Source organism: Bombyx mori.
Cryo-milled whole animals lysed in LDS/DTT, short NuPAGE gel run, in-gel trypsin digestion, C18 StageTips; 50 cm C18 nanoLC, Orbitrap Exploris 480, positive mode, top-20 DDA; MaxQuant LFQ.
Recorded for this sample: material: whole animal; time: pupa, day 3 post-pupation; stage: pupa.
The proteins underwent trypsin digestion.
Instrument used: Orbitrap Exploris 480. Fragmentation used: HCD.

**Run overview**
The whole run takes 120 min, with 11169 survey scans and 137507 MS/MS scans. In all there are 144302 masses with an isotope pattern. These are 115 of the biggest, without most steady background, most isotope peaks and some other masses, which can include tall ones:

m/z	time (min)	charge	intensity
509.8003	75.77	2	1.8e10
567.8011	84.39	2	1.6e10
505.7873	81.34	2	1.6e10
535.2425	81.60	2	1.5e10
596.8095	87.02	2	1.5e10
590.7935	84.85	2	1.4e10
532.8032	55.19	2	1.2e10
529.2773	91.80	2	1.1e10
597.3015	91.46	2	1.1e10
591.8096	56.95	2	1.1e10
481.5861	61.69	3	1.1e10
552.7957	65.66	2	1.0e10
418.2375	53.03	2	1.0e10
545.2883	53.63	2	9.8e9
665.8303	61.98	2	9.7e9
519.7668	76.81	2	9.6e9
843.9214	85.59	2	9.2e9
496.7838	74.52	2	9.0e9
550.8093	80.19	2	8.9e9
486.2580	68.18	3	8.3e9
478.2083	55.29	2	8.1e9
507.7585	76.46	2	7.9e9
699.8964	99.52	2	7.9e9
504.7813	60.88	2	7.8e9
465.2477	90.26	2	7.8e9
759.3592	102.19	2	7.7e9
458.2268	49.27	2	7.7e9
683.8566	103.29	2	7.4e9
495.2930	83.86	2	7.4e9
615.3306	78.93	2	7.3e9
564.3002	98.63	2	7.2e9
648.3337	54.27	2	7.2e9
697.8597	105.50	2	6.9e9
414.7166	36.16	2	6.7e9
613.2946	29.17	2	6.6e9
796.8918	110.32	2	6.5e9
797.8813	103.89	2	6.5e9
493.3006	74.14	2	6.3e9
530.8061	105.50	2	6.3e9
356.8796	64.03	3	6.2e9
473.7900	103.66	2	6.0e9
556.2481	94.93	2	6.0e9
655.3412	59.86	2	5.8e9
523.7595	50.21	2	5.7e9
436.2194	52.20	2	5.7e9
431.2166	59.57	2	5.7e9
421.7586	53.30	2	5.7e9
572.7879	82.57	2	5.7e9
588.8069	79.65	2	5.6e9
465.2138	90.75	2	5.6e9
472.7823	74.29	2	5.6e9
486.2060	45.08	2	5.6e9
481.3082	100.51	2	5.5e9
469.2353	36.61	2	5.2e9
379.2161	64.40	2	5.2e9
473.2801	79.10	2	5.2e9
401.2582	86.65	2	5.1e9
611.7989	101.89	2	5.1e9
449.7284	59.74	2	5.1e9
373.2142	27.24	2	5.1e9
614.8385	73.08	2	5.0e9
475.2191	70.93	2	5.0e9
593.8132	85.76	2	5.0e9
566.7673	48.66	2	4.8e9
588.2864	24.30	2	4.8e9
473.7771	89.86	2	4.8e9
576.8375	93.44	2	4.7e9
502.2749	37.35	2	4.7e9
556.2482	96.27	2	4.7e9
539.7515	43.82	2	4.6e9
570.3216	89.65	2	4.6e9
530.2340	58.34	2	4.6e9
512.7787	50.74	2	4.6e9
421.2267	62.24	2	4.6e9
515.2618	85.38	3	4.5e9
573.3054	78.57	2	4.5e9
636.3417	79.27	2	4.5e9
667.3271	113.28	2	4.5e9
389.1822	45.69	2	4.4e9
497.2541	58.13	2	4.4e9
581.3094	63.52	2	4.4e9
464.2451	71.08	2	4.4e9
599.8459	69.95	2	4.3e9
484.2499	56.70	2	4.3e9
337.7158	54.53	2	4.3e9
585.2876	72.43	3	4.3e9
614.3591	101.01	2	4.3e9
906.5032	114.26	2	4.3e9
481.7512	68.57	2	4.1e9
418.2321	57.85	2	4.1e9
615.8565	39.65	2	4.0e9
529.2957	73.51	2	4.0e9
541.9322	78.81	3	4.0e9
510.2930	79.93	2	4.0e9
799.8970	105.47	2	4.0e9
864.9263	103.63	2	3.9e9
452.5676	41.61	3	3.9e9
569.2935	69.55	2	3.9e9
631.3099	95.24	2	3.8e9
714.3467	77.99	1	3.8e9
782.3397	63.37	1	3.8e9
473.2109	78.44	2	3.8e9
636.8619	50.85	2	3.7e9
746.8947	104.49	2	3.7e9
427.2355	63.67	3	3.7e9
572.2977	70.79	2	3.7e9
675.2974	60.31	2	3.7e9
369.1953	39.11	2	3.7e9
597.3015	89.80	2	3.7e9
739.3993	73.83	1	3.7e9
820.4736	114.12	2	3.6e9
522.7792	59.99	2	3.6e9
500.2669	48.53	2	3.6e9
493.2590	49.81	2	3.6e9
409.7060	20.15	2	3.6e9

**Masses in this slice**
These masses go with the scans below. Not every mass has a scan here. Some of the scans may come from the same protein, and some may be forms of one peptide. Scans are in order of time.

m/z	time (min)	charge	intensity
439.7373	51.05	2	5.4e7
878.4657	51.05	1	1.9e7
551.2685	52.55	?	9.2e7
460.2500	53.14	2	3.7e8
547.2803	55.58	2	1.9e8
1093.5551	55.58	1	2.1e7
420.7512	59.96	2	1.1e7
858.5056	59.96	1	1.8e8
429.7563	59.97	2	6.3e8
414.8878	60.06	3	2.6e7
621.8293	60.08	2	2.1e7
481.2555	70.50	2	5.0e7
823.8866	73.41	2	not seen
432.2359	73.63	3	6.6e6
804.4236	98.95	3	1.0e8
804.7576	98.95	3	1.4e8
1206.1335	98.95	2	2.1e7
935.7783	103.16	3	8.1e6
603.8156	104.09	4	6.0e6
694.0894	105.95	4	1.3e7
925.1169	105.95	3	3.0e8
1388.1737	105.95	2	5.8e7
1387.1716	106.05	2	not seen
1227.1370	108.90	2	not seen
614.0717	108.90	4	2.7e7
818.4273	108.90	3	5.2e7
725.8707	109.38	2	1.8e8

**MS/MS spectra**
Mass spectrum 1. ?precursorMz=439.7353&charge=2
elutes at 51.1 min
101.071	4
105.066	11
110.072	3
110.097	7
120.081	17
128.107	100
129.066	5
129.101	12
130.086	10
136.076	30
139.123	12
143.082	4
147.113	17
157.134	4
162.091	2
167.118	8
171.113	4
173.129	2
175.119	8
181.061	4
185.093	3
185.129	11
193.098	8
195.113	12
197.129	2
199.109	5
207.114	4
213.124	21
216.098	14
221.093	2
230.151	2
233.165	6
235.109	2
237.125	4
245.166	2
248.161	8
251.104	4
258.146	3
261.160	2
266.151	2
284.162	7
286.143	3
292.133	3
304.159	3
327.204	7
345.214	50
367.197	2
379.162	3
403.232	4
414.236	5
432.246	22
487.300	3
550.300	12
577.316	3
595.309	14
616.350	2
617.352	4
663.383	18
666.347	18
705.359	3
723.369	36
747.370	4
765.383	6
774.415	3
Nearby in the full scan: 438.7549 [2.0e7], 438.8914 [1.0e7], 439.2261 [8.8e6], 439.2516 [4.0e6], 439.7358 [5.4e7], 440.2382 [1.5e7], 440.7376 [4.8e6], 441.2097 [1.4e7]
Peptide call: (+42.01)-LGAYSPTK
Confidence: 0.85
Competing matches: another sequence or form [0.15]
Source protein: Chitooligosaccharidolytic beta-N-acetylglucosaminidase (P49010)
Fragment matches: 101.071 is int. GA-CO | 128.107 is a1 | 129.066 is int. GA | 129.101 is y1-H2O | 130.086 is y1-NH3 | 136.076 is immonium Y | 147.113 is y1 | 171.113 is int. PT-CO | 185.093 is int. SP | 185.129 is a2 | 195.113 is b2-H2O | 199.109 is int. PT | 207.114 is int. AY-CO | 213.124 is b2 | 230.151 is y2-H2O | 235.109 is int. AY | 248.161 is y2 | 251.104 is int. YS | 266.151 is b3-H2O | 284.162 is b3 | 286.143 is int. SPT | 292.133 is int. GAY | 327.204 is y3-H2O | 345.214 is y3 | 379.162 is int. GAYS | 414.236 is y4-H2O | 432.246 is y4 | 595.309 is y5 | 666.347 is y6 | 705.359 is y7-H2O | 723.369 is y7

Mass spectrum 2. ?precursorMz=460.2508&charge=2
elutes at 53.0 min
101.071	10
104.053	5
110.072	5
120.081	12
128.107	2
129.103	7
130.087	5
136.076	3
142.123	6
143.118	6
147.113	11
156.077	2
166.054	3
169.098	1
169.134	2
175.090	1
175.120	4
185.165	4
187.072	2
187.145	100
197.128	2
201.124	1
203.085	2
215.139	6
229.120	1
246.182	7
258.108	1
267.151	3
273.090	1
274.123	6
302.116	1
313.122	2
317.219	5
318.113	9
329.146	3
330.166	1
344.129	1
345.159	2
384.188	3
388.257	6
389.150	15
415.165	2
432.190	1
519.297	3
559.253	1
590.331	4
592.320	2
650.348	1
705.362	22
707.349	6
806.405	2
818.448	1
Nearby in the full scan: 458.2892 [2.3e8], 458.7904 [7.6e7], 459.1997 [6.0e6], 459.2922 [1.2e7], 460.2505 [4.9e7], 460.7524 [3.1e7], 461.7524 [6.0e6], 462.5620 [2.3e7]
Peptide call: TIDAMAAVK
Confidence: 0.99
Source protein: Chitooligosaccharidolytic beta-N-acetylglucosaminidase (P49010)
Fragment matches: 104.053 is immonium M | 129.103 is y1-H2O | 130.087 is y1-NH3 | 147.113 is y1 | 175.090 is int. AM-CO | 187.072 is int. DA | 187.145 is a2 | 197.128 is b2-H2O | 201.124 is int. ID-CO | 203.085 is int. AM | 215.139 is b2 | 229.120 is int. ID | 246.182 is y2 | 274.123 is int. AMA | 317.219 is y3 | 318.113 is int. DAM | 330.166 is b3 | 345.159 is int. AMAA | 388.257 is y4 | 389.150 is int. DAMA | 519.297 is y5 | 590.331 is y6 | 705.362 is y7 | 818.448 is y8

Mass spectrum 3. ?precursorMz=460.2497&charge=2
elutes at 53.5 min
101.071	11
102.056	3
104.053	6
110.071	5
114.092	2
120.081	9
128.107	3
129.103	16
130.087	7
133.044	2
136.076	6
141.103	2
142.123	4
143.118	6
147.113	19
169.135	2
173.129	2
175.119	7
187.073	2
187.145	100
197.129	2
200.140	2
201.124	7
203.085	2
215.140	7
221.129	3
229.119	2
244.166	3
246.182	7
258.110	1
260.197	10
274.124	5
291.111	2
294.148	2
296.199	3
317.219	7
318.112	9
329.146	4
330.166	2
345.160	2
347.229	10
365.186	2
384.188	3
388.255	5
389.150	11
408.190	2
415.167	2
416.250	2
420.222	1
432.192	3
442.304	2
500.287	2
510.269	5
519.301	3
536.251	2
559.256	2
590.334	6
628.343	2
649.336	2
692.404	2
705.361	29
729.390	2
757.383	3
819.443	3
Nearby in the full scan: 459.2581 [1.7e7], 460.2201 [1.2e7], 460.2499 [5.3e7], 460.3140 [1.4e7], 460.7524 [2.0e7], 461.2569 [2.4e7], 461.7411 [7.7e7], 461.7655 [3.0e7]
The same precursor as scan 2. The peaks in common include that scan's b3, y1, y2, y3, y4, y5, y6 and y7.
Peptide call: TIDAMAAVK
Confidence: 0.99
Source protein: Chitooligosaccharidolytic beta-N-acetylglucosaminidase (P49010)
Fragment matches: 104.053 is immonium M | 129.103 is y1-H2O | 130.087 is y1-NH3 | 147.113 is y1 | 187.073 is int. DA | 187.145 is a2 | 197.129 is b2-H2O | 201.124 is int. ID-CO | 203.085 is int. AM | 215.140 is b2 | 229.119 is int. ID | 246.182 is y2 | 274.124 is int. AMA | 317.219 is y3 | 318.112 is int. DAM | 330.166 is b3 | 345.160 is int. AMAA | 388.255 is y4 | 389.150 is int. DAMA | 519.301 is y5 | 590.334 is y6 | 705.361 is y7

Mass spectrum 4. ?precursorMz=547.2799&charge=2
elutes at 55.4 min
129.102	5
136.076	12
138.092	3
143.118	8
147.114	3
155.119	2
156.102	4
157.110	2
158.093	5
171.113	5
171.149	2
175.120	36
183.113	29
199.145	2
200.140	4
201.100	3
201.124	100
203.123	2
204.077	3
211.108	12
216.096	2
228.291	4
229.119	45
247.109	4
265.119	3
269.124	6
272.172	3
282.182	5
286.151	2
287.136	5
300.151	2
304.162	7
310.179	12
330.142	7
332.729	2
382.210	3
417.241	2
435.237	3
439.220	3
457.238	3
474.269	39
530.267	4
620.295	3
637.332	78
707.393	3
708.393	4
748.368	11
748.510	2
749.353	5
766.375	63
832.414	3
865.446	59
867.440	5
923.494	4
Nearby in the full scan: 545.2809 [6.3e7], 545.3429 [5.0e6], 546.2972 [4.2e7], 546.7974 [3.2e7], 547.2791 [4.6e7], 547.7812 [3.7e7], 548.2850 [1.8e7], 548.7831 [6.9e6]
Peptide call: EVVEYGLER
Confidence: 0.99
Source protein: Chitooligosaccharidolytic beta-N-acetylglucosaminidase (P49010)
Fragment matches: 136.076 is immonium Y | 143.118 is int. GL-CO | 157.110 is y1-H2O | 158.093 is y1-NH3 | 171.113 is int. GL | 171.149 is int. VV-CO | 175.120 is y1 | 199.145 is int. VV | 201.124 is a2 | 211.108 is b2-H2O | 229.119 is b2 | 286.151 is y2-H2O | 287.136 is y2-NH3 | 304.162 is y2 | 310.179 is b3-H2O | 439.220 is b4-H2O | 474.269 is y4 | 620.295 is b5 | 637.332 is y5 | 748.368 is y6-H2O | 749.353 is y6-NH3 | 766.375 is y6 | 865.446 is y7

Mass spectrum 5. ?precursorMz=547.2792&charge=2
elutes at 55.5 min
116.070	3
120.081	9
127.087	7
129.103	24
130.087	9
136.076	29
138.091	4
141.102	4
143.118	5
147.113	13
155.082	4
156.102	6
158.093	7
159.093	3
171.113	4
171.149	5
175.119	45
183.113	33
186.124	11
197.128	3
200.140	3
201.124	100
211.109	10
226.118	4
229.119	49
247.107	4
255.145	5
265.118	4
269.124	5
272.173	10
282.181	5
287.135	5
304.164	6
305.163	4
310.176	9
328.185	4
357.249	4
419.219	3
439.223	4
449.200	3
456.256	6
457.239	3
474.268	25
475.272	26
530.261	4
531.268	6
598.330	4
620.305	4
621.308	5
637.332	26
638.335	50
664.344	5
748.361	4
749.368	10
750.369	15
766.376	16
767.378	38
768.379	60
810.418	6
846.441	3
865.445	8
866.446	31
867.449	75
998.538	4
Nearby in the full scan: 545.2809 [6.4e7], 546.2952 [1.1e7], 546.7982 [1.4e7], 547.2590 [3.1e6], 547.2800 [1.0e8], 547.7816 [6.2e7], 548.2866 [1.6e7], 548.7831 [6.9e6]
The same precursor as scan 4 and at about the same time. The peaks in common include scan 4's b2, y1, y2, y4, y5, y6 and y7.
Peptide call: EVVEYGLER
Confidence: 0.99
Source protein: Chitooligosaccharidolytic beta-N-acetylglucosaminidase (P49010)
Fragment matches: 136.076 is immonium Y | 158.093 is y1-NH3 | 175.119 is y1 | 201.124 is a2 | 211.109 is b2-H2O | 229.119 is b2 | 287.135 is y2-NH3 | 304.164 is y2 | 310.176 is b3-H2O | 328.185 is b3 | 439.223 is b4-H2O | 456.256 is y4-H2O | 457.239 is y4-NH3 | 474.268 is y4 | 620.305 is y5-NH3 | 637.332 is y5 | 748.361 is y6-H2O | 766.376 is y6 | 865.445 is y7

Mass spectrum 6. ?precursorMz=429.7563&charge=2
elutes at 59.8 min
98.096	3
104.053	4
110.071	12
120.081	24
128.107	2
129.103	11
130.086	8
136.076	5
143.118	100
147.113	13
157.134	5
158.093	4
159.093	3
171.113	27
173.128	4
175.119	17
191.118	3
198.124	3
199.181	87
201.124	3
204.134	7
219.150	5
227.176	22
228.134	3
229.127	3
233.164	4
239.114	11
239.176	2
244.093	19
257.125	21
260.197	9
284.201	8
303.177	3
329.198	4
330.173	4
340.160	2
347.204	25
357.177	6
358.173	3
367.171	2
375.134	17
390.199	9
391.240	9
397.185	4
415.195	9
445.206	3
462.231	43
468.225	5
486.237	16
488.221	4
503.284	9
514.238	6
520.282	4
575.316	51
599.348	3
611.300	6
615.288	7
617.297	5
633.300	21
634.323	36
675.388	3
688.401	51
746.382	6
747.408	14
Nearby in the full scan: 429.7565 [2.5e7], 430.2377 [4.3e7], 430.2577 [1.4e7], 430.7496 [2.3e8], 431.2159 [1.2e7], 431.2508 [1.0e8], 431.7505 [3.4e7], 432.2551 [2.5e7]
Peptide call: GILLDTAR
Confidence: 0.95
Source protein: Chitooligosaccharidolytic beta-N-acetylglucosaminidase (P49010)
Fragment matches: 143.118 is a2 | 158.093 is y1-NH3 | 171.113 is b2 | 175.119 is y1 | 199.181 is int. IL-CO | 227.176 is int. IL | 229.127 is y2-NH3 | 284.201 is b3 | 347.204 is y3 | 445.206 is y4-NH3 | 462.231 is y4 | 575.316 is y5 | 688.401 is y6

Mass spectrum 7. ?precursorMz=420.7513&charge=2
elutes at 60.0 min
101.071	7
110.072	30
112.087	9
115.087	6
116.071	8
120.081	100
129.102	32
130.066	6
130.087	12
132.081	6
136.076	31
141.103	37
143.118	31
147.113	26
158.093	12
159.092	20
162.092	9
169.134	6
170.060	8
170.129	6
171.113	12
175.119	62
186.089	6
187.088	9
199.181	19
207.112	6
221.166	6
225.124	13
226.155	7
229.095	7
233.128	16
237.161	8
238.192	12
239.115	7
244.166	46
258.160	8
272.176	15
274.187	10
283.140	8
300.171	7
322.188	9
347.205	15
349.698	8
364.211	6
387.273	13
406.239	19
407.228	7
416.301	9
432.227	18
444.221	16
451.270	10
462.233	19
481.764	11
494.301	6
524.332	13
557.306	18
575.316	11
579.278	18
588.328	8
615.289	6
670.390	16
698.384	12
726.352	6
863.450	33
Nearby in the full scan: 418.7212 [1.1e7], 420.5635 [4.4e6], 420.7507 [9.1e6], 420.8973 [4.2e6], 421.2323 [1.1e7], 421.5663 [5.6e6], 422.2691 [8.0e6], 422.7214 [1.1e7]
Peptide call: not identified

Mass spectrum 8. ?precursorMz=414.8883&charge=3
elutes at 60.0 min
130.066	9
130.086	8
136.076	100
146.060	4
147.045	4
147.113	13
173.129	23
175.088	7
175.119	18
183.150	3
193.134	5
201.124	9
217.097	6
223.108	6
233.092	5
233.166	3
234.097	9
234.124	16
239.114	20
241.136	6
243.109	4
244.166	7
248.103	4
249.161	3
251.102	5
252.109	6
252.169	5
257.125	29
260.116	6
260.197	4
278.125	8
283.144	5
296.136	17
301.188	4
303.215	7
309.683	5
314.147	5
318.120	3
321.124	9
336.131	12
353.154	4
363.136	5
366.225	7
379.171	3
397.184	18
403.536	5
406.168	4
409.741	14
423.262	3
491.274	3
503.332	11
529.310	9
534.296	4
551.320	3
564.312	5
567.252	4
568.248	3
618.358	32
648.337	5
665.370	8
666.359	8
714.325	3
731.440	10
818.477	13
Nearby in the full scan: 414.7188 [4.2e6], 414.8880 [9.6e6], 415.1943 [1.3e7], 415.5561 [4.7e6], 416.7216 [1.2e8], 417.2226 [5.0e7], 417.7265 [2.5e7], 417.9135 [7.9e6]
Peptide call: NFYSIDSIKR
Confidence: 0.99
Source protein: Chitooligosaccharidolytic beta-N-acetylglucosaminidase (P49010)
Fragment matches: 136.076 is immonium Y | 173.129 is int. SI-CO | 175.119 is y1 | 201.124 is int. SI | 223.108 is int. YS-CO | 233.092 is int. YS-H2O | 234.124 is a2 | 251.102 is int. YS | 252.169 is y4++ | 303.215 is y2 | 309.683 is y5++ | 366.225 is y6++ | 397.184 is a3 | 409.741 is y7++ | 491.274 is y8++ | 503.332 is y4 | 618.358 is y5 | 731.440 is y6 | 818.477 is y7

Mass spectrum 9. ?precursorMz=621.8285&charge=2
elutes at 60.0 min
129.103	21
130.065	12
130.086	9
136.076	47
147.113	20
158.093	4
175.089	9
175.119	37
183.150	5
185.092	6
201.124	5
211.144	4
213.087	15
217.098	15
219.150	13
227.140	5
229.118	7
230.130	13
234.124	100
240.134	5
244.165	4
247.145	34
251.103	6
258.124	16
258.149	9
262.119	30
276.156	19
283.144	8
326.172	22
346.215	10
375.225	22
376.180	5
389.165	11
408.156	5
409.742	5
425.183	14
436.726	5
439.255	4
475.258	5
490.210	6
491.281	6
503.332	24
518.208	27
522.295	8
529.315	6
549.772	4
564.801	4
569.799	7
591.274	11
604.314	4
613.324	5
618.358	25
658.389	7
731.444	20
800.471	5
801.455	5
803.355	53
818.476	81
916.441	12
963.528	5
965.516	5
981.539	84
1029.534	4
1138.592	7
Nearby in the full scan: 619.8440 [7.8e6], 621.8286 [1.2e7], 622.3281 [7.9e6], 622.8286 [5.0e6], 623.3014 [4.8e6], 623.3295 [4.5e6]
The same neutral mass as scan 8, at another charge and at about the same time. Recurring here: that scan's y1, y4, y5, y6, y7 and y7++.
Peptide call: NFYSIDSIKR
Confidence: 0.99
Source protein: Chitooligosaccharidolytic beta-N-acetylglucosaminidase (P49010)
Fragment matches: 136.076 is immonium Y | 158.093 is y1-NH3 | 175.119 is y1 | 201.124 is int. SI | 229.118 is int. ID | 234.124 is a2 | 251.103 is int. YS | 262.119 is b2 | 408.156 is b3-NH3 | 409.742 is y7++ | 425.183 is b3 | 503.332 is y4 | 618.358 is y5 | 731.444 is y6 | 800.471 is y7-H2O | 801.455 is y7-NH3 | 818.476 is y7 | 963.528 is y8-H2O | 981.539 is y8

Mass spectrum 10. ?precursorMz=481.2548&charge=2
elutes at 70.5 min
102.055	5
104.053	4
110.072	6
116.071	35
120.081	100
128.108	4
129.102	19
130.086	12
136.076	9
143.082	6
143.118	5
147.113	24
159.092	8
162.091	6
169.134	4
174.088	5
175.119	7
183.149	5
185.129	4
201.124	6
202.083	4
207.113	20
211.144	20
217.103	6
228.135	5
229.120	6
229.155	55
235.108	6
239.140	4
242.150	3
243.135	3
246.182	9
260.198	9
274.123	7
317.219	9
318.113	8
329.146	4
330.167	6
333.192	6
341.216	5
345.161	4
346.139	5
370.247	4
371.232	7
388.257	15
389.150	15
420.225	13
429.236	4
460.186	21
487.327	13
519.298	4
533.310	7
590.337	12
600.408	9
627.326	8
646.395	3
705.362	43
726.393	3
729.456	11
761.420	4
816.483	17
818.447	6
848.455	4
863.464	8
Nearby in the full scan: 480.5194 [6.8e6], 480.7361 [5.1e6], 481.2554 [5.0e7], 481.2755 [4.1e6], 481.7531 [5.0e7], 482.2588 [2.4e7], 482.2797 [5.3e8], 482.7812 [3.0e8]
Against scan 2, the neutral mass is about 42.01 Da heavier. Shared peaks include that scan's y1, y2, y3, y4, y5, y6, y7 and y8.
Peptide call: (+42.01)-TIDAMAAVK
Confidence: 0.90
Source protein: Chitooligosaccharidolytic beta-N-acetylglucosaminidase (P49010)
Fragment matches: 104.053 is immonium M | 116.071 is a1 | 129.102 is y1-H2O | 130.086 is y1-NH3 | 147.113 is y1 | 229.155 is a2 | 239.140 is b2-H2O | 242.150 is int. AAV | 246.182 is y2 | 274.123 is int. AMA | 317.219 is y3 | 318.113 is int. DAM | 345.161 is int. AMAA | 370.247 is y4-H2O | 371.232 is y4-NH3 | 388.257 is y4 | 389.150 is int. DAMA | 519.298 is y5 | 590.337 is y6 | 705.362 is y7 | 818.447 is y8

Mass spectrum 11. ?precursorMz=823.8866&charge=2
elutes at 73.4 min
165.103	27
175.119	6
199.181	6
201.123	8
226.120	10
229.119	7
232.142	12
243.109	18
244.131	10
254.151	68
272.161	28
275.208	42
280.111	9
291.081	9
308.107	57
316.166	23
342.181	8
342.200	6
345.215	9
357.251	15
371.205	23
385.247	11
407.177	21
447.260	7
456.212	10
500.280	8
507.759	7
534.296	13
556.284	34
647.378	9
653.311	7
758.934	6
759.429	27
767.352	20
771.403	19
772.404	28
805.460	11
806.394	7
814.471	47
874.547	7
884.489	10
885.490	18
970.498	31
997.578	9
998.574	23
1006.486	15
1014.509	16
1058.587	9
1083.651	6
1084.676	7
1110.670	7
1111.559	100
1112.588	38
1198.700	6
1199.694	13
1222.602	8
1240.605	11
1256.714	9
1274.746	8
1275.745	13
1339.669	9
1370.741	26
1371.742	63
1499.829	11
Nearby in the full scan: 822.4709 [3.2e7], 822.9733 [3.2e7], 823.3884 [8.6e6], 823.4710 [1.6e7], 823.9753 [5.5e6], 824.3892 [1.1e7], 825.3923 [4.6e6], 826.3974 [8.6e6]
Peptide call: FC(+57.02)VEPPC(+57.02)GQLNPTK
Confidence: 0.90
Source protein: Chitooligosaccharidolytic beta-N-acetylglucosaminidase (P49010)
Fragment matches: 280.111 is a2 | 308.107 is b2 | 345.215 is y3 | 407.177 is b3 | 507.759 is y9++ | 556.284 is y10++ | 653.311 is int. PPC(+57.02)GQL | 1014.509 is y9 | 1111.559 is y10 | 1222.602 is y11-H2O | 1240.605 is y11 | 1339.669 is y12
Likely co-fragmented peptide: RVDITADIILSGDKK [z=2] - 275.208 is y2 | 371.205 is b3 | 447.260 is y4 | 647.378 is y6 | 771.403 is b7 | 884.489 is b8 | 997.578 is b9

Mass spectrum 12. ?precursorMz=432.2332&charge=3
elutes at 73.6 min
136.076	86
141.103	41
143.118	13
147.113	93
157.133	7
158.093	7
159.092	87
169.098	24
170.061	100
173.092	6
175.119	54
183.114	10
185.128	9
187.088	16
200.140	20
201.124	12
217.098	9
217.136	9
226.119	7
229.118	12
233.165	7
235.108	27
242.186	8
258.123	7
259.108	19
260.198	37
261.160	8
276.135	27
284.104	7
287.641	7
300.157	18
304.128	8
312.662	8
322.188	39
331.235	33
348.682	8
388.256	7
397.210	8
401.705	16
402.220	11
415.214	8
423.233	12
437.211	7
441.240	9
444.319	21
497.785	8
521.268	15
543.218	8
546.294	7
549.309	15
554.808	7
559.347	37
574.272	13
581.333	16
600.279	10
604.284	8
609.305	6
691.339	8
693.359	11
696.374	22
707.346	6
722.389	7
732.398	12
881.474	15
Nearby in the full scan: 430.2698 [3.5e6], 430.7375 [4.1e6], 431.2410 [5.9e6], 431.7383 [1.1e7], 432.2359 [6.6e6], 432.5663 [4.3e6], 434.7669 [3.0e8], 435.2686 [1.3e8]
Peptide call: WNLDK(+57.02)SSFLK
Confidence: 0.70
Competing matches: WNLD(+57.02)KSSFLK [0.05]; another sequence or form [0.25]
The fragments leave the site open.
Source protein: Chitooligosaccharidolytic beta-N-acetylglucosaminidase (P49010), if the peptide is right
Fragment matches (best match): 147.113 is y1 | 159.092 is immonium W | 242.186 is y2-H2O | 260.198 is y2 | 284.104 is b2-NH3 | 348.682 is b5-H2O++ | 441.240 is y7++ | 497.785 is y8++ | 546.294 is y9-NH3++ | 554.808 is y9++ | 581.333 is y5 | 881.474 is y7

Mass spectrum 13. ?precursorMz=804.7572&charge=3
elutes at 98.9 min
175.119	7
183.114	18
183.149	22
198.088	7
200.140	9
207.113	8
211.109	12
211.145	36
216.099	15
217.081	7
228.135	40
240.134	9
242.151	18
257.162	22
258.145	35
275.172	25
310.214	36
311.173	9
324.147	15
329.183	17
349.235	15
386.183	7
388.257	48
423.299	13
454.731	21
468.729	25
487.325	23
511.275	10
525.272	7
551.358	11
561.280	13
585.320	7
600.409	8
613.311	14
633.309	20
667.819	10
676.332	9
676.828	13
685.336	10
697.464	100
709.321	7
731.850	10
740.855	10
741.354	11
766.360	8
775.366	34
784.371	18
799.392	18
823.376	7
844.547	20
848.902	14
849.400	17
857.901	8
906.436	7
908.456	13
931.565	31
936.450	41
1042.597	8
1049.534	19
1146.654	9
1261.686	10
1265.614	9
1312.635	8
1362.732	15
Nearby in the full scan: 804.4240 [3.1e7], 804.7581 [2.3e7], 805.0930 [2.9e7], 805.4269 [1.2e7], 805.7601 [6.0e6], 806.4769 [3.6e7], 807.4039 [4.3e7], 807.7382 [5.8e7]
Peptide call: LNTFHWHITDSQSFPLVLQK via the M+1 peak
Confidence: 0.99
Source protein: Chitooligosaccharidolytic beta-N-acetylglucosaminidase (P49010)
Fragment matches: 183.149 is int. PL-CO | 198.088 is int. NT-H2O | 200.140 is a2 | 211.109 is b2-NH3 | 211.145 is int. PL | 216.099 is int. NT | 217.081 is int. TD | 228.135 is b2 | 242.151 is int. LQ | 257.162 is y2-H2O | 258.145 is y2-NH3 | 275.172 is y2 | 310.214 is int. PLV | 311.173 is b3-H2O | 324.147 is int. HW | 329.183 is b3 | 349.235 is y6++ | 386.183 is int. TFH | 388.257 is y3 | 423.299 is int. PLVL | 468.729 is b7++ | 487.325 is y4 | 525.272 is b8++ | 551.358 is int. PLVLQ | 585.320 is a5 | 600.409 is y5 | 613.311 is b5 | 633.309 is b10++ | 667.819 is b11-H2O++ | 676.828 is b11++ | 697.464 is y6 | 731.850 is b12-H2O++ | 740.855 is b12++ | 741.354 is b12++ iso1 | 775.366 is b13-H2O++ | 784.371 is b13++ | 799.392 is b6 | 848.902 is b14-H2O++ | 849.400 is b14-H2O++ iso1 | 857.901 is b14++ | 906.436 is b15++ | 908.456 is a7 | 931.565 is y8 | 936.450 is b7 | 1042.597 is y9-NH3 | 1049.534 is b8 | 1146.654 is y10 | 1261.686 is y11 | 1265.614 is b10 | 1362.732 is y12

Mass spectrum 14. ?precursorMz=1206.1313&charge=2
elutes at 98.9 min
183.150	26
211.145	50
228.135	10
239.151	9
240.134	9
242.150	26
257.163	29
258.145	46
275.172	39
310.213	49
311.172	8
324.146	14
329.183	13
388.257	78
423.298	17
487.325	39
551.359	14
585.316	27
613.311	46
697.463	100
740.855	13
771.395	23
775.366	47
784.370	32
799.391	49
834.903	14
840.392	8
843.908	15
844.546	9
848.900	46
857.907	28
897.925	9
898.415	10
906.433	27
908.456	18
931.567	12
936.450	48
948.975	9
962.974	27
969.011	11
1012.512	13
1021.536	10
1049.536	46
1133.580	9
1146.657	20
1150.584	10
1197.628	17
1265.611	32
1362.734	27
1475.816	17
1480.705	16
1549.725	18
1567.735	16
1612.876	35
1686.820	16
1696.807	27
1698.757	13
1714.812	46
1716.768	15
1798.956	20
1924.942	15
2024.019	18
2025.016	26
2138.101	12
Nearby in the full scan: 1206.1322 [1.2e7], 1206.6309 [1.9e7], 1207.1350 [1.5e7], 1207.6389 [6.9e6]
Peptide call: LNTFHWHITDSQSFPLVLQK
Confidence: 0.99
Source protein: Chitooligosaccharidolytic beta-N-acetylglucosaminidase (P49010)
Fragment matches: 183.150 is int. PL-CO | 211.145 is int. PL | 228.135 is b2 | 242.150 is int. LQ | 257.163 is y2-H2O | 258.145 is y2-NH3 | 275.172 is y2 | 310.213 is int. PLV | 311.172 is b3-H2O | 324.146 is int. HW | 329.183 is b3 | 388.257 is y3 | 423.298 is int. PLVL | 487.325 is y4 | 551.359 is int. PLVLQ | 585.316 is a5 | 613.311 is b5 | 697.463 is y6 | 740.855 is b12++ | 771.395 is a6 | 775.366 is b13-H2O++ | 784.370 is b13++ | 799.391 is b6 | 848.900 is b14-H2O++ | 857.907 is b14++ | 897.925 is b15-NH3++ | 906.433 is b15++ | 908.456 is a7 | 931.567 is y8 | 936.450 is b7 | 962.974 is b16++ | 1012.512 is b17++ | 1021.536 is a8 | 1049.536 is b8 | 1146.657 is y10 | 1150.584 is b9 | 1197.628 is p-NH3++ | 1265.611 is b10 | 1362.734 is y12 | 1475.816 is y13 | 1480.705 is b12 | 1549.725 is b13-H2O | 1567.735 is b13 | 1612.876 is y14 | 1686.820 is a14 | 1696.807 is b14-H2O | 1714.812 is b14 | 1798.956 is y15 | 1924.942 is b16 | 2024.019 is b17 | 2025.016 is b17 iso1

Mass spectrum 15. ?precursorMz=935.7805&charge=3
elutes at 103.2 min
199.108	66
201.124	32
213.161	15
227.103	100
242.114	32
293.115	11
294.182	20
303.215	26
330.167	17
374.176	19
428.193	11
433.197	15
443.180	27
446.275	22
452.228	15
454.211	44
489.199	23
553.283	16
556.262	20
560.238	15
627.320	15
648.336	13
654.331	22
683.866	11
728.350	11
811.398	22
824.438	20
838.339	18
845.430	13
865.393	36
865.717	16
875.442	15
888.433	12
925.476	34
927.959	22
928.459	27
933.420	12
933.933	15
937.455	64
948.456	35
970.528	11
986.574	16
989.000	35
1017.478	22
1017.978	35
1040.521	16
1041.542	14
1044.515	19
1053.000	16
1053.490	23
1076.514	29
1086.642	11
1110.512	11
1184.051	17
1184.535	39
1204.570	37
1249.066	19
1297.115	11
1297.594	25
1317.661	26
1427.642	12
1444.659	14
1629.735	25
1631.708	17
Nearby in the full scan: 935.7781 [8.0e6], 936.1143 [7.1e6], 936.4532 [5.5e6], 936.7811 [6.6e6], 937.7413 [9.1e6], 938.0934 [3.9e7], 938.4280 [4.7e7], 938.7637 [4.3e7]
Peptide call: VLPEFDAPAHVGEGW(+31.99)QDTGLTVC(+57.02)FK
Confidence: 0.85
Competing matches: another sequence or form [0.15]
Source protein: Chitooligosaccharidolytic beta-N-acetylglucosaminidase (P49010)
Fragment matches: 213.161 is b2 | 294.182 is y2 | 374.176 is int. PEF | 454.211 is y3 | 489.199 is int. PEFD | 553.283 is y4 | 560.238 is int. PEFDA | 654.331 is y5 | 824.438 is y7 | 925.476 is y8 | 933.420 is y16++ | 1017.478 is y18++ | 1017.978 is y18++ iso1 | 1040.521 is y9 | 1053.000 is y19++ | 1076.514 is b20++ | 1110.512 is y20++ | 1184.051 is y21++ | 1297.115 is y23++ | 1629.735 is y14

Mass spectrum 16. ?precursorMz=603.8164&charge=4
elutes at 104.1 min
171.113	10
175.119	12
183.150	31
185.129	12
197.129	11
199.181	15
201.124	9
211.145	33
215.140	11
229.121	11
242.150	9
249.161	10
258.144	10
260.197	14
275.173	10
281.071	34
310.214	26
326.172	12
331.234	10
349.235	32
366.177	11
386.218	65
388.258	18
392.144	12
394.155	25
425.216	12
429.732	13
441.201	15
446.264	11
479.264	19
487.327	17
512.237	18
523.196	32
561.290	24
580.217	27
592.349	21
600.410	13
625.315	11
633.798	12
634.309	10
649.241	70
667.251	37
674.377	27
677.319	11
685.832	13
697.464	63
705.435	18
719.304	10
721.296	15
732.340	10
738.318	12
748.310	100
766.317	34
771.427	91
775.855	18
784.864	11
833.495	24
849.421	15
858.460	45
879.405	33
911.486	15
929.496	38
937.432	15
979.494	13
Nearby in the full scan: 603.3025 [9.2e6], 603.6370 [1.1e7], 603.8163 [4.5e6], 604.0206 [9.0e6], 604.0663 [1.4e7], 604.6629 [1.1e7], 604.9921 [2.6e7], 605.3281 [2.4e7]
Relative to scan 14, the neutral mass is about 0.99 Da heavier. The peaks in common include scan 14's y2, y3, y4 and y6. Moved by the same mass, divided by the ion's charge: that scan's b2 to 229.121, b7 to 937.432, b13++ to 784.864.
Peptide call: LN(+0.98)TFHWHITDSQSFPLVLQK
Confidence: 0.98
Source protein: Chitooligosaccharidolytic beta-N-acetylglucosaminidase (P49010)
Fragment matches: 201.124 is a2 | 229.121 is b2 | 258.144 is y2-NH3 | 275.173 is y2 | 349.235 is y6++ | 388.258 is y3 | 487.327 is y4 | 600.410 is y5 | 633.798 is b10++ | 677.319 is b11++ | 697.464 is y6 | 732.340 is b12-H2O++ | 775.855 is b13-H2O++ | 784.864 is b13++ | 937.432 is b7

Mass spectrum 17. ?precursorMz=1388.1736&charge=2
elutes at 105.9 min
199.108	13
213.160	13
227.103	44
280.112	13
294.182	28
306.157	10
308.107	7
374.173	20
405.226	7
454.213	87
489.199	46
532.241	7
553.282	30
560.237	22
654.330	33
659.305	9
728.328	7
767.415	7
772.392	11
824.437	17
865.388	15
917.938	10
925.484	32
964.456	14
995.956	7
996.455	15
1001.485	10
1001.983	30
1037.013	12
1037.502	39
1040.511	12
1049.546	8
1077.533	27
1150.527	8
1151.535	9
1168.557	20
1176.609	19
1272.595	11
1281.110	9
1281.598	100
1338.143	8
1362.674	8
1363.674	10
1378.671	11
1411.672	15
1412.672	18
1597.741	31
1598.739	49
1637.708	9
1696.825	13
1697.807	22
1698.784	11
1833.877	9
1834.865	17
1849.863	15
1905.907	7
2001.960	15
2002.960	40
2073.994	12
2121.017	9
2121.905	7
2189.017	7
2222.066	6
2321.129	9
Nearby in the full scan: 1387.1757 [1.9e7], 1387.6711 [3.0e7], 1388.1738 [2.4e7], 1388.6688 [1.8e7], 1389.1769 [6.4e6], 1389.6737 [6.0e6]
Peptide call: VLPEFDAPAHVGEGWQ(+0.98)DTGLTVC(+57.02)FK via the M+1 peak
Confidence: 0.90
Source protein: Chitooligosaccharidolytic beta-N-acetylglucosaminidase (P49010)
Fragment matches: 199.108 is int. PE-CO | 213.160 is b2 | 227.103 is int. PE | 294.182 is y2 | 306.157 is int. PAH | 374.173 is int. PEF | 405.226 is int. PAHV | 454.213 is y3 | 553.282 is y4 | 654.330 is y5 | 767.415 is y6 | 772.392 is b7 | 824.437 is y7 | 917.938 is y16++ | 925.484 is y8 | 995.956 is b19-NH3++ | 996.455 is b19-NH3++ iso1 | 1001.983 is y18++ | 1037.502 is y19++ | 1040.511 is y9 | 1077.533 is b10 | 1151.535 is y10-H2O | 1168.557 is y21++ | 1176.609 is b11 | 1272.595 is y23-H2O++ | 1281.598 is y23++ | 1338.143 is y24++ | 1362.674 is b13 | 1363.674 is b13 iso1 | 1378.671 is p-H2O++ | 1412.672 is y12 | 1598.739 is y14 | 1697.807 is y15 | 1834.865 is y16 | 1849.863 is b17 | 1905.907 is y17 | 2002.960 is y18 | 2073.994 is y19 | 2121.017 is b20 | 2189.017 is y20 | 2222.066 is b21 | 2321.129 is b22

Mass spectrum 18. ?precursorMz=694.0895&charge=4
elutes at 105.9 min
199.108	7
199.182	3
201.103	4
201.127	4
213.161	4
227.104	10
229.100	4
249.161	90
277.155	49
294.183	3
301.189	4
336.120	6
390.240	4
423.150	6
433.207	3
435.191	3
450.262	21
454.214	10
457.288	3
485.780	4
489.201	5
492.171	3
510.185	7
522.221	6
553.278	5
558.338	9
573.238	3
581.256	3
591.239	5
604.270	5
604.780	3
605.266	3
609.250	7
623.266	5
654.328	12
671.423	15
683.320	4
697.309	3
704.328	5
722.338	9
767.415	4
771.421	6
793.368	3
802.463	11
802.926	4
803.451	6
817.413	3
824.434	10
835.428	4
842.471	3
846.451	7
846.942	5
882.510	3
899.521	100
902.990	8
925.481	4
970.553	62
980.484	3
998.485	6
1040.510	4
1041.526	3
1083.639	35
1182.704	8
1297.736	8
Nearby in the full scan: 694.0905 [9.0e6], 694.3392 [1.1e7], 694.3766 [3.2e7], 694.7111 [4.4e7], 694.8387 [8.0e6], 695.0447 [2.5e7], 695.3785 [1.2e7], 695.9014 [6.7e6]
Relative to scan 15, this peptide measures about 31.99 Da lighter. The peaks in common include scan 15's b2, y2, y3, y4, y5, y7, y8 and y9.
Peptide call: VLPEFDAPAHVGEGWQDTGLTVC(+57.02)FK
Confidence: 0.90
Source protein: Chitooligosaccharidolytic beta-N-acetylglucosaminidase (P49010)
Fragment matches: 213.161 is b2 | 277.155 is y2-NH3 | 294.183 is y2 | 454.214 is y3 | 553.278 is y4 | 654.328 is y5 | 767.415 is y6 | 824.434 is y7 | 925.481 is y8 | 1040.510 is y9
Likely co-fragmented peptide: YLLSSGYDVIAPMLTRPGK [z=3] - 301.189 is y3 | 390.240 is b3 | 457.288 is y4 | 558.338 is y5 | 671.423 is y6 | 802.463 is y7 | 970.553 is y9 | 998.485 is b9 | 1083.639 is y10 | 1182.704 is y11 | 1297.736 is y12

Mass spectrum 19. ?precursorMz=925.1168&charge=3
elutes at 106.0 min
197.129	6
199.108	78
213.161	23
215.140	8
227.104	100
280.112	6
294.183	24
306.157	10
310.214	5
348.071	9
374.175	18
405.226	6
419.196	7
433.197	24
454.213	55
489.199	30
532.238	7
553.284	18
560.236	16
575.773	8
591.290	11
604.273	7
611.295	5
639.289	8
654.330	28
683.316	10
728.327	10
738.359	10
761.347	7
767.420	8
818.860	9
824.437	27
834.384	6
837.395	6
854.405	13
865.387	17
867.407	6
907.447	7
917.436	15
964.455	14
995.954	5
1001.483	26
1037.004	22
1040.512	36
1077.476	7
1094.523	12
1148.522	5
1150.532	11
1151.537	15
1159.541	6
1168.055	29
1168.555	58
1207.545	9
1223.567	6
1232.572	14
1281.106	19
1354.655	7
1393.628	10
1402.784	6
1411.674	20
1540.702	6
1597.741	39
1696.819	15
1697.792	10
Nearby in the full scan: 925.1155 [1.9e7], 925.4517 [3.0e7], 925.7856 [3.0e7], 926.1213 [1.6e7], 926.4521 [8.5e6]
The same neutral mass as scan 18, in a different charge state and at about the same time. Shared peaks include scan 18's b2, y2, y3, y4, y5, y6, y7 and y9.
Peptide call: VLPEFDAPAHVGEGWQDTGLTVC(+57.02)FK
Confidence: 0.99
Source protein: Chitooligosaccharidolytic beta-N-acetylglucosaminidase (P49010)
Fragment matches: 197.129 is int. LT-H2O | 199.108 is int. PE-CO | 213.161 is b2 | 215.140 is int. LT | 227.104 is int. PE | 294.183 is y2 | 306.157 is int. PAH | 310.214 is b3 | 374.175 is int. PEF | 405.226 is int. PAHV | 454.213 is y3 | 489.199 is int. PEFD | 553.284 is y4 | 560.236 is int. PEFDA | 591.290 is int. PAHVGE | 654.330 is y5 | 767.420 is y6 | 824.437 is y7 | 854.405 is y23+++ | 917.436 is y16++ | 1001.483 is y18++ | 1037.004 is y19++ | 1040.512 is y9 | 1094.523 is y20++ | 1151.537 is y10-NH3 | 1159.541 is y21-NH3++ | 1168.055 is y21++ | 1168.555 is y21++ iso1 | 1223.567 is y22-H2O++ | 1232.572 is y22++ | 1281.106 is y23++ | 1354.655 is y11 | 1411.674 is y12 | 1540.702 is y13 | 1597.741 is y14 | 1696.819 is y15

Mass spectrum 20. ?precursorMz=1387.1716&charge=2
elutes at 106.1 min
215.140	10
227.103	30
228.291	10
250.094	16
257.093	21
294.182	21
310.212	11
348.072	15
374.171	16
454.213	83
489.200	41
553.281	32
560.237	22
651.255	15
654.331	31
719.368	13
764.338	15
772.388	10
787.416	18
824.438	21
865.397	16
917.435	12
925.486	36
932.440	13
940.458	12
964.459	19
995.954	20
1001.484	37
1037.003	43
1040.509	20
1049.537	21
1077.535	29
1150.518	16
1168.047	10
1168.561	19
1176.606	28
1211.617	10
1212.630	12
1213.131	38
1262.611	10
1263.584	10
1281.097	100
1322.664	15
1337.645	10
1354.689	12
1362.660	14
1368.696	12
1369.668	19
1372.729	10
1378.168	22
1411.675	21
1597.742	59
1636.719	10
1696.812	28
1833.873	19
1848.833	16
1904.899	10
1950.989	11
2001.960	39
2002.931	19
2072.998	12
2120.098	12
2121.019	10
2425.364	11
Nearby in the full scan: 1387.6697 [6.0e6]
The same neutral mass as scan 19, at another charge and at about the same time. Recurring here: scan 19's y12, y14, y15, y16++, y18++, y19++, y21++ and y23++.
Peptide call: VLPEFDAPAHVGEGWQDTGLTVC(+57.02)FK
Confidence: 0.99
Source protein: Chitooligosaccharidolytic beta-N-acetylglucosaminidase (P49010)
Fragment matches: 215.140 is int. LT | 227.103 is int. PE | 294.182 is y2 | 310.212 is b3 | 374.171 is int. PEF | 454.213 is y3 | 489.200 is int. PEFD | 553.281 is y4 | 560.237 is int. PEFDA | 654.331 is y5 | 772.388 is b7 | 824.438 is y7 | 917.435 is y16++ | 925.486 is y8 | 1001.484 is y18++ | 1037.003 is y19++ | 1040.509 is y9 | 1077.535 is b10 | 1168.047 is y21++ | 1168.561 is y10 | 1176.606 is b11 | 1281.097 is y23++ | 1337.645 is y24++ | 1362.660 is b13 | 1378.168 is p-H2O++ | 1411.675 is y12 | 1597.742 is y14 | 1696.812 is y15 | 1833.873 is y16 | 1904.899 is y17 | 2001.960 is y18 | 2072.998 is y19

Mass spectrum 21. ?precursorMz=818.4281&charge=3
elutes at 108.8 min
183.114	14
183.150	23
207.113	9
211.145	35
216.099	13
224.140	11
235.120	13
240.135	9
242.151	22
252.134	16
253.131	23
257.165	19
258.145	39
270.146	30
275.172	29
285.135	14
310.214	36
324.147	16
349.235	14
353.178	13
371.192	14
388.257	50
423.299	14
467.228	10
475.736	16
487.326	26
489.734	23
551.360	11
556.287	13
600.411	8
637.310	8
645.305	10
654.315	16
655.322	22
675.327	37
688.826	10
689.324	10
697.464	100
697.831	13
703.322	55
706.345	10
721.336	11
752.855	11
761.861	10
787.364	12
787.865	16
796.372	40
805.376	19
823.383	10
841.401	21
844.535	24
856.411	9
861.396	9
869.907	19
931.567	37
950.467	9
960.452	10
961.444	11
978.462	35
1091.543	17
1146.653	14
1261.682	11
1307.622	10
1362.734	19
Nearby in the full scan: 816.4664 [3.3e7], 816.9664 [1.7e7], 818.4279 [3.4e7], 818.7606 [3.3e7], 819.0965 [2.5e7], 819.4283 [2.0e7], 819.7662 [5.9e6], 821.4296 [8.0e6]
Compared with scan 14, the neutral mass is about 42.01 Da heavier. The peaks in common include that scan's y2, y3, y4, y6, y8, y10 and y12. Moved by the same mass: scan 14's b2 to 270.146, b3 to 371.192, b5 to 655.322, b6 to 841.401, b7 to 978.462.
Peptide call: (+42.01)-LNTFHWHITDSQSFPLVLQK
Confidence: 0.90
Source protein: Chitooligosaccharidolytic beta-N-acetylglucosaminidase (P49010)
Fragment matches: 183.150 is int. PL-CO | 211.145 is int. PL | 216.099 is int. NT | 242.151 is a2 | 252.134 is b2-H2O | 258.145 is y2-NH3 | 270.146 is b2 | 275.172 is y2 | 285.135 is int. FH | 310.214 is int. PLV | 324.147 is int. HW | 349.235 is y6++ | 371.192 is b3 | 388.257 is y3 | 423.299 is int. PLVL | 467.228 is int. HITD | 487.326 is y4 | 489.734 is b7++ | 551.360 is int. PLVLQ | 600.411 is y5 | 637.310 is b5-H2O | 645.305 is b10-H2O++ | 654.315 is b10++ | 655.322 is b5 | 688.826 is b11-H2O++ | 689.324 is b11-NH3++ | 697.464 is y6 | 697.831 is b11++ | 752.855 is b12-H2O++ | 761.861 is b12++ | 796.372 is b13-H2O++ | 805.376 is b13++ | 823.383 is b6-H2O | 841.401 is b6 | 844.535 is y7 | 869.907 is b14-H2O++ | 931.567 is y8 | 950.467 is a7 | 960.452 is b7-H2O | 961.444 is b7-NH3 | 978.462 is b7 | 1091.543 is b8 | 1146.653 is y10 | 1261.682 is y11 | 1307.622 is b10 | 1362.734 is y12

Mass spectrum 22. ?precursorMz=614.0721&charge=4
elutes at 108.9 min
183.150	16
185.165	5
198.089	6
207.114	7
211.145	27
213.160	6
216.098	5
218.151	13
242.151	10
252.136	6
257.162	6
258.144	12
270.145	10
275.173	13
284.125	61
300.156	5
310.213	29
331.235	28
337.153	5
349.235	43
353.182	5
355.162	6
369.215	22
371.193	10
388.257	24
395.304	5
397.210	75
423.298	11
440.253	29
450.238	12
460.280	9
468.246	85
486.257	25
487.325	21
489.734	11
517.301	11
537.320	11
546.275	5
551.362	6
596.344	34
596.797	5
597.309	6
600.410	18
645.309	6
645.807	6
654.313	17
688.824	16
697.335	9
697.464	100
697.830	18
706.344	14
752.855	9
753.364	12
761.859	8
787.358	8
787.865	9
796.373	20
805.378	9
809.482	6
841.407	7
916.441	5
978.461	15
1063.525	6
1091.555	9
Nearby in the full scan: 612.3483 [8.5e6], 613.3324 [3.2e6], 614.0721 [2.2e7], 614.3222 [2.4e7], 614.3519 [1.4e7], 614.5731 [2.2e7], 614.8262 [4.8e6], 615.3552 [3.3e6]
The same neutral mass as scan 21, in a different charge state and at about the same time. The peaks in common include scan 21's b12++, b13++, y2, y3, y4, y5, y6 and y6++.
Peptide call: (+42.01)-LNTFHWHITDSQSFPLVLQK
Confidence: 0.85
Competing matches: another sequence or form [0.15]
Source protein: Chitooligosaccharidolytic beta-N-acetylglucosaminidase (P49010)
Fragment matches: 183.150 is int. PL-CO | 185.165 is int. LV-CO | 198.089 is int. NT-H2O | 211.145 is int. PL | 213.160 is int. LV | 216.098 is int. NT | 242.151 is a2 | 252.136 is b2-H2O | 257.162 is y2-H2O | 258.144 is y2-NH3 | 270.145 is b2 | 275.173 is y2 | 310.213 is int. PLV | 349.235 is y6++ | 353.182 is b3-H2O | 371.193 is b3 | 388.257 is y3 | 423.298 is int. PLVL | 487.325 is y4 | 489.734 is b7++ | 546.275 is b8++ | 596.797 is b9++ | 600.410 is y5 | 645.309 is b10-H2O++ | 645.807 is b10-NH3++ | 654.313 is b10++ | 688.824 is b11-H2O++ | 697.464 is y6 | 697.830 is b11++ | 752.855 is b12-H2O++ | 761.859 is b12++ | 796.373 is b13-H2O++ | 805.378 is b13++ | 841.407 is b6 | 978.461 is b7 | 1091.555 is b8

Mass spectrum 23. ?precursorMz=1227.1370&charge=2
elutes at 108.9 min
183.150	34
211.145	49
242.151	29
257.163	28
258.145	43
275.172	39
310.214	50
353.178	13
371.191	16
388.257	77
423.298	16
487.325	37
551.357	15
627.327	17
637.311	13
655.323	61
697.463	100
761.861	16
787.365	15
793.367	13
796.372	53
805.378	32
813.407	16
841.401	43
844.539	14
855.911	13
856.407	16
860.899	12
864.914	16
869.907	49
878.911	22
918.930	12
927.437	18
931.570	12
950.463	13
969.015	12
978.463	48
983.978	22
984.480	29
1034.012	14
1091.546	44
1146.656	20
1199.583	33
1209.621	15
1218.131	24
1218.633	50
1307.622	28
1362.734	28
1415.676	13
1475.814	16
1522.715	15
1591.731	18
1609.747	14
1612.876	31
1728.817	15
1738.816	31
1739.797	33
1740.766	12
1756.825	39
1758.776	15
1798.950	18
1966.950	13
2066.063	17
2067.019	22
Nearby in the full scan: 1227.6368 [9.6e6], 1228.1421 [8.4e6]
The same neutral mass as scan 22, at another charge and at about the same time. Shared peaks include that scan's b7, b8, b12++, b13++, y2, y3, y4 and y6.
Peptide call: (+42.01)-LNTFHWHITDSQSFPLVLQK
Confidence: 0.80
Competing matches: another sequence or form [0.20]
Source protein: Chitooligosaccharidolytic beta-N-acetylglucosaminidase (P49010), if the peptide is right
Fragment matches: 183.150 is int. PL-CO | 211.145 is int. PL | 242.151 is a2 | 257.163 is y2-H2O | 258.145 is y2-NH3 | 275.172 is y2 | 310.214 is int. PLV | 371.191 is b3 | 388.257 is y3 | 423.298 is int. PLVL | 487.325 is y4 | 551.357 is int. PLVLQ | 627.327 is a5 | 637.311 is b5-H2O | 655.323 is b5 | 697.463 is y6 | 761.861 is b12++ | 796.372 is b13-H2O++ | 805.378 is b13++ | 813.407 is a6 | 841.401 is b6 | 844.539 is y7 | 869.907 is b14-H2O++ | 878.911 is b14++ | 918.930 is b15-NH3++ | 927.437 is b15++ | 931.570 is y8 | 950.463 is a7 | 978.463 is b7 | 983.978 is b16++ | 984.480 is b16++ iso1 | 1091.546 is b8 | 1146.656 is y10 | 1218.131 is p-H2O++ | 1218.633 is p-NH3++ | 1307.622 is b10 | 1362.734 is y12 | 1475.814 is y13 | 1522.715 is b12 | 1591.731 is b13-H2O | 1609.747 is b13 | 1612.876 is y14 | 1728.817 is a14 | 1738.816 is b14-H2O | 1739.797 is b14-NH3 | 1756.825 is b14 | 1798.950 is y15 | 1966.950 is b16 | 2066.063 is y17-NH3

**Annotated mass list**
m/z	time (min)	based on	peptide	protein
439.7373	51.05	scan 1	(+42.01)-LGAYSPTK	Chitooligosaccharidolytic beta-N-acetylglucosaminidase (P49010)
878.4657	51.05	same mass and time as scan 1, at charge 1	(+42.01)-LGAYSPTK	Chitooligosaccharidolytic beta-N-acetylglucosaminidase (P49010)
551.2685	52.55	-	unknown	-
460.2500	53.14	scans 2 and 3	TIDAMAAVK	Chitooligosaccharidolytic beta-N-acetylglucosaminidase (P49010)
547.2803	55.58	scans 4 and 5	EVVEYGLER	Chitooligosaccharidolytic beta-N-acetylglucosaminidase (P49010)
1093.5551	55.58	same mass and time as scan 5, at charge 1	EVVEYGLER	Chitooligosaccharidolytic beta-N-acetylglucosaminidase (P49010)
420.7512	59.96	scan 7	unknown	-
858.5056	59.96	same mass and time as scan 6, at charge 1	GILLDTAR	Chitooligosaccharidolytic beta-N-acetylglucosaminidase (P49010)
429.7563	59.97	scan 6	GILLDTAR	Chitooligosaccharidolytic beta-N-acetylglucosaminidase (P49010)
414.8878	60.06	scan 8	NFYSIDSIKR	Chitooligosaccharidolytic beta-N-acetylglucosaminidase (P49010)
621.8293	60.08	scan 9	NFYSIDSIKR	Chitooligosaccharidolytic beta-N-acetylglucosaminidase (P49010)
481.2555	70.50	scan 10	(+42.01)-TIDAMAAVK	Chitooligosaccharidolytic beta-N-acetylglucosaminidase (P49010)
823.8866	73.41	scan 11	FC(+57.02)VEPPC(+57.02)GQLNPTK	Chitooligosaccharidolytic beta-N-acetylglucosaminidase (P49010)
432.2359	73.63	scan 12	WNLDK(+57.02)SSFLK (uncertain)	Chitooligosaccharidolytic beta-N-acetylglucosaminidase (P49010), if the peptide is right
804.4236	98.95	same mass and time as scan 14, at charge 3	LNTFHWHITDSQSFPLVLQK	Chitooligosaccharidolytic beta-N-acetylglucosaminidase (P49010)
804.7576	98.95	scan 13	LNTFHWHITDSQSFPLVLQK via the M+1 peak	Chitooligosaccharidolytic beta-N-acetylglucosaminidase (P49010)
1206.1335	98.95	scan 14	LNTFHWHITDSQSFPLVLQK	Chitooligosaccharidolytic beta-N-acetylglucosaminidase (P49010)
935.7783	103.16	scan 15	VLPEFDAPAHVGEGW(+31.99)QDTGLTVC(+57.02)FK	Chitooligosaccharidolytic beta-N-acetylglucosaminidase (P49010)
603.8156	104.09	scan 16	LN(+0.98)TFHWHITDSQSFPLVLQK	Chitooligosaccharidolytic beta-N-acetylglucosaminidase (P49010)
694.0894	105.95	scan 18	VLPEFDAPAHVGEGWQDTGLTVC(+57.02)FK	Chitooligosaccharidolytic beta-N-acetylglucosaminidase (P49010)
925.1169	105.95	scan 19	VLPEFDAPAHVGEGWQDTGLTVC(+57.02)FK	Chitooligosaccharidolytic beta-N-acetylglucosaminidase (P49010)
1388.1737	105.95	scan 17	VLPEFDAPAHVGEGWQ(+0.98)DTGLTVC(+57.02)FK via the M+1 peak	Chitooligosaccharidolytic beta-N-acetylglucosaminidase (P49010)
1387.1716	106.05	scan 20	VLPEFDAPAHVGEGWQDTGLTVC(+57.02)FK	Chitooligosaccharidolytic beta-N-acetylglucosaminidase (P49010)
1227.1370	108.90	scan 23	(+42.01)-LNTFHWHITDSQSFPLVLQK (uncertain)	Chitooligosaccharidolytic beta-N-acetylglucosaminidase (P49010), if the peptide is right
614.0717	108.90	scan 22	(+42.01)-LNTFHWHITDSQSFPLVLQK	Chitooligosaccharidolytic beta-N-acetylglucosaminidase (P49010)
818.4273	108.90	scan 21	(+42.01)-LNTFHWHITDSQSFPLVLQK	Chitooligosaccharidolytic beta-N-acetylglucosaminidase (P49010)
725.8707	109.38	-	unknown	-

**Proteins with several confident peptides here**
- Scans 1, 2, 3, 4, 5, 6, 8, 9, 10, 11, 13, 14, 15, 16, 17, 18, 19, 20, 21 and 22: 8 peptides of Chitooligosaccharidolytic beta-N-acetylglucosaminidase (P49010). These scans cover residues 215-261, 268-275, 284-292, 296-320 and 327-340 of its 596 residues. Scans 12 and 23 may belong here too.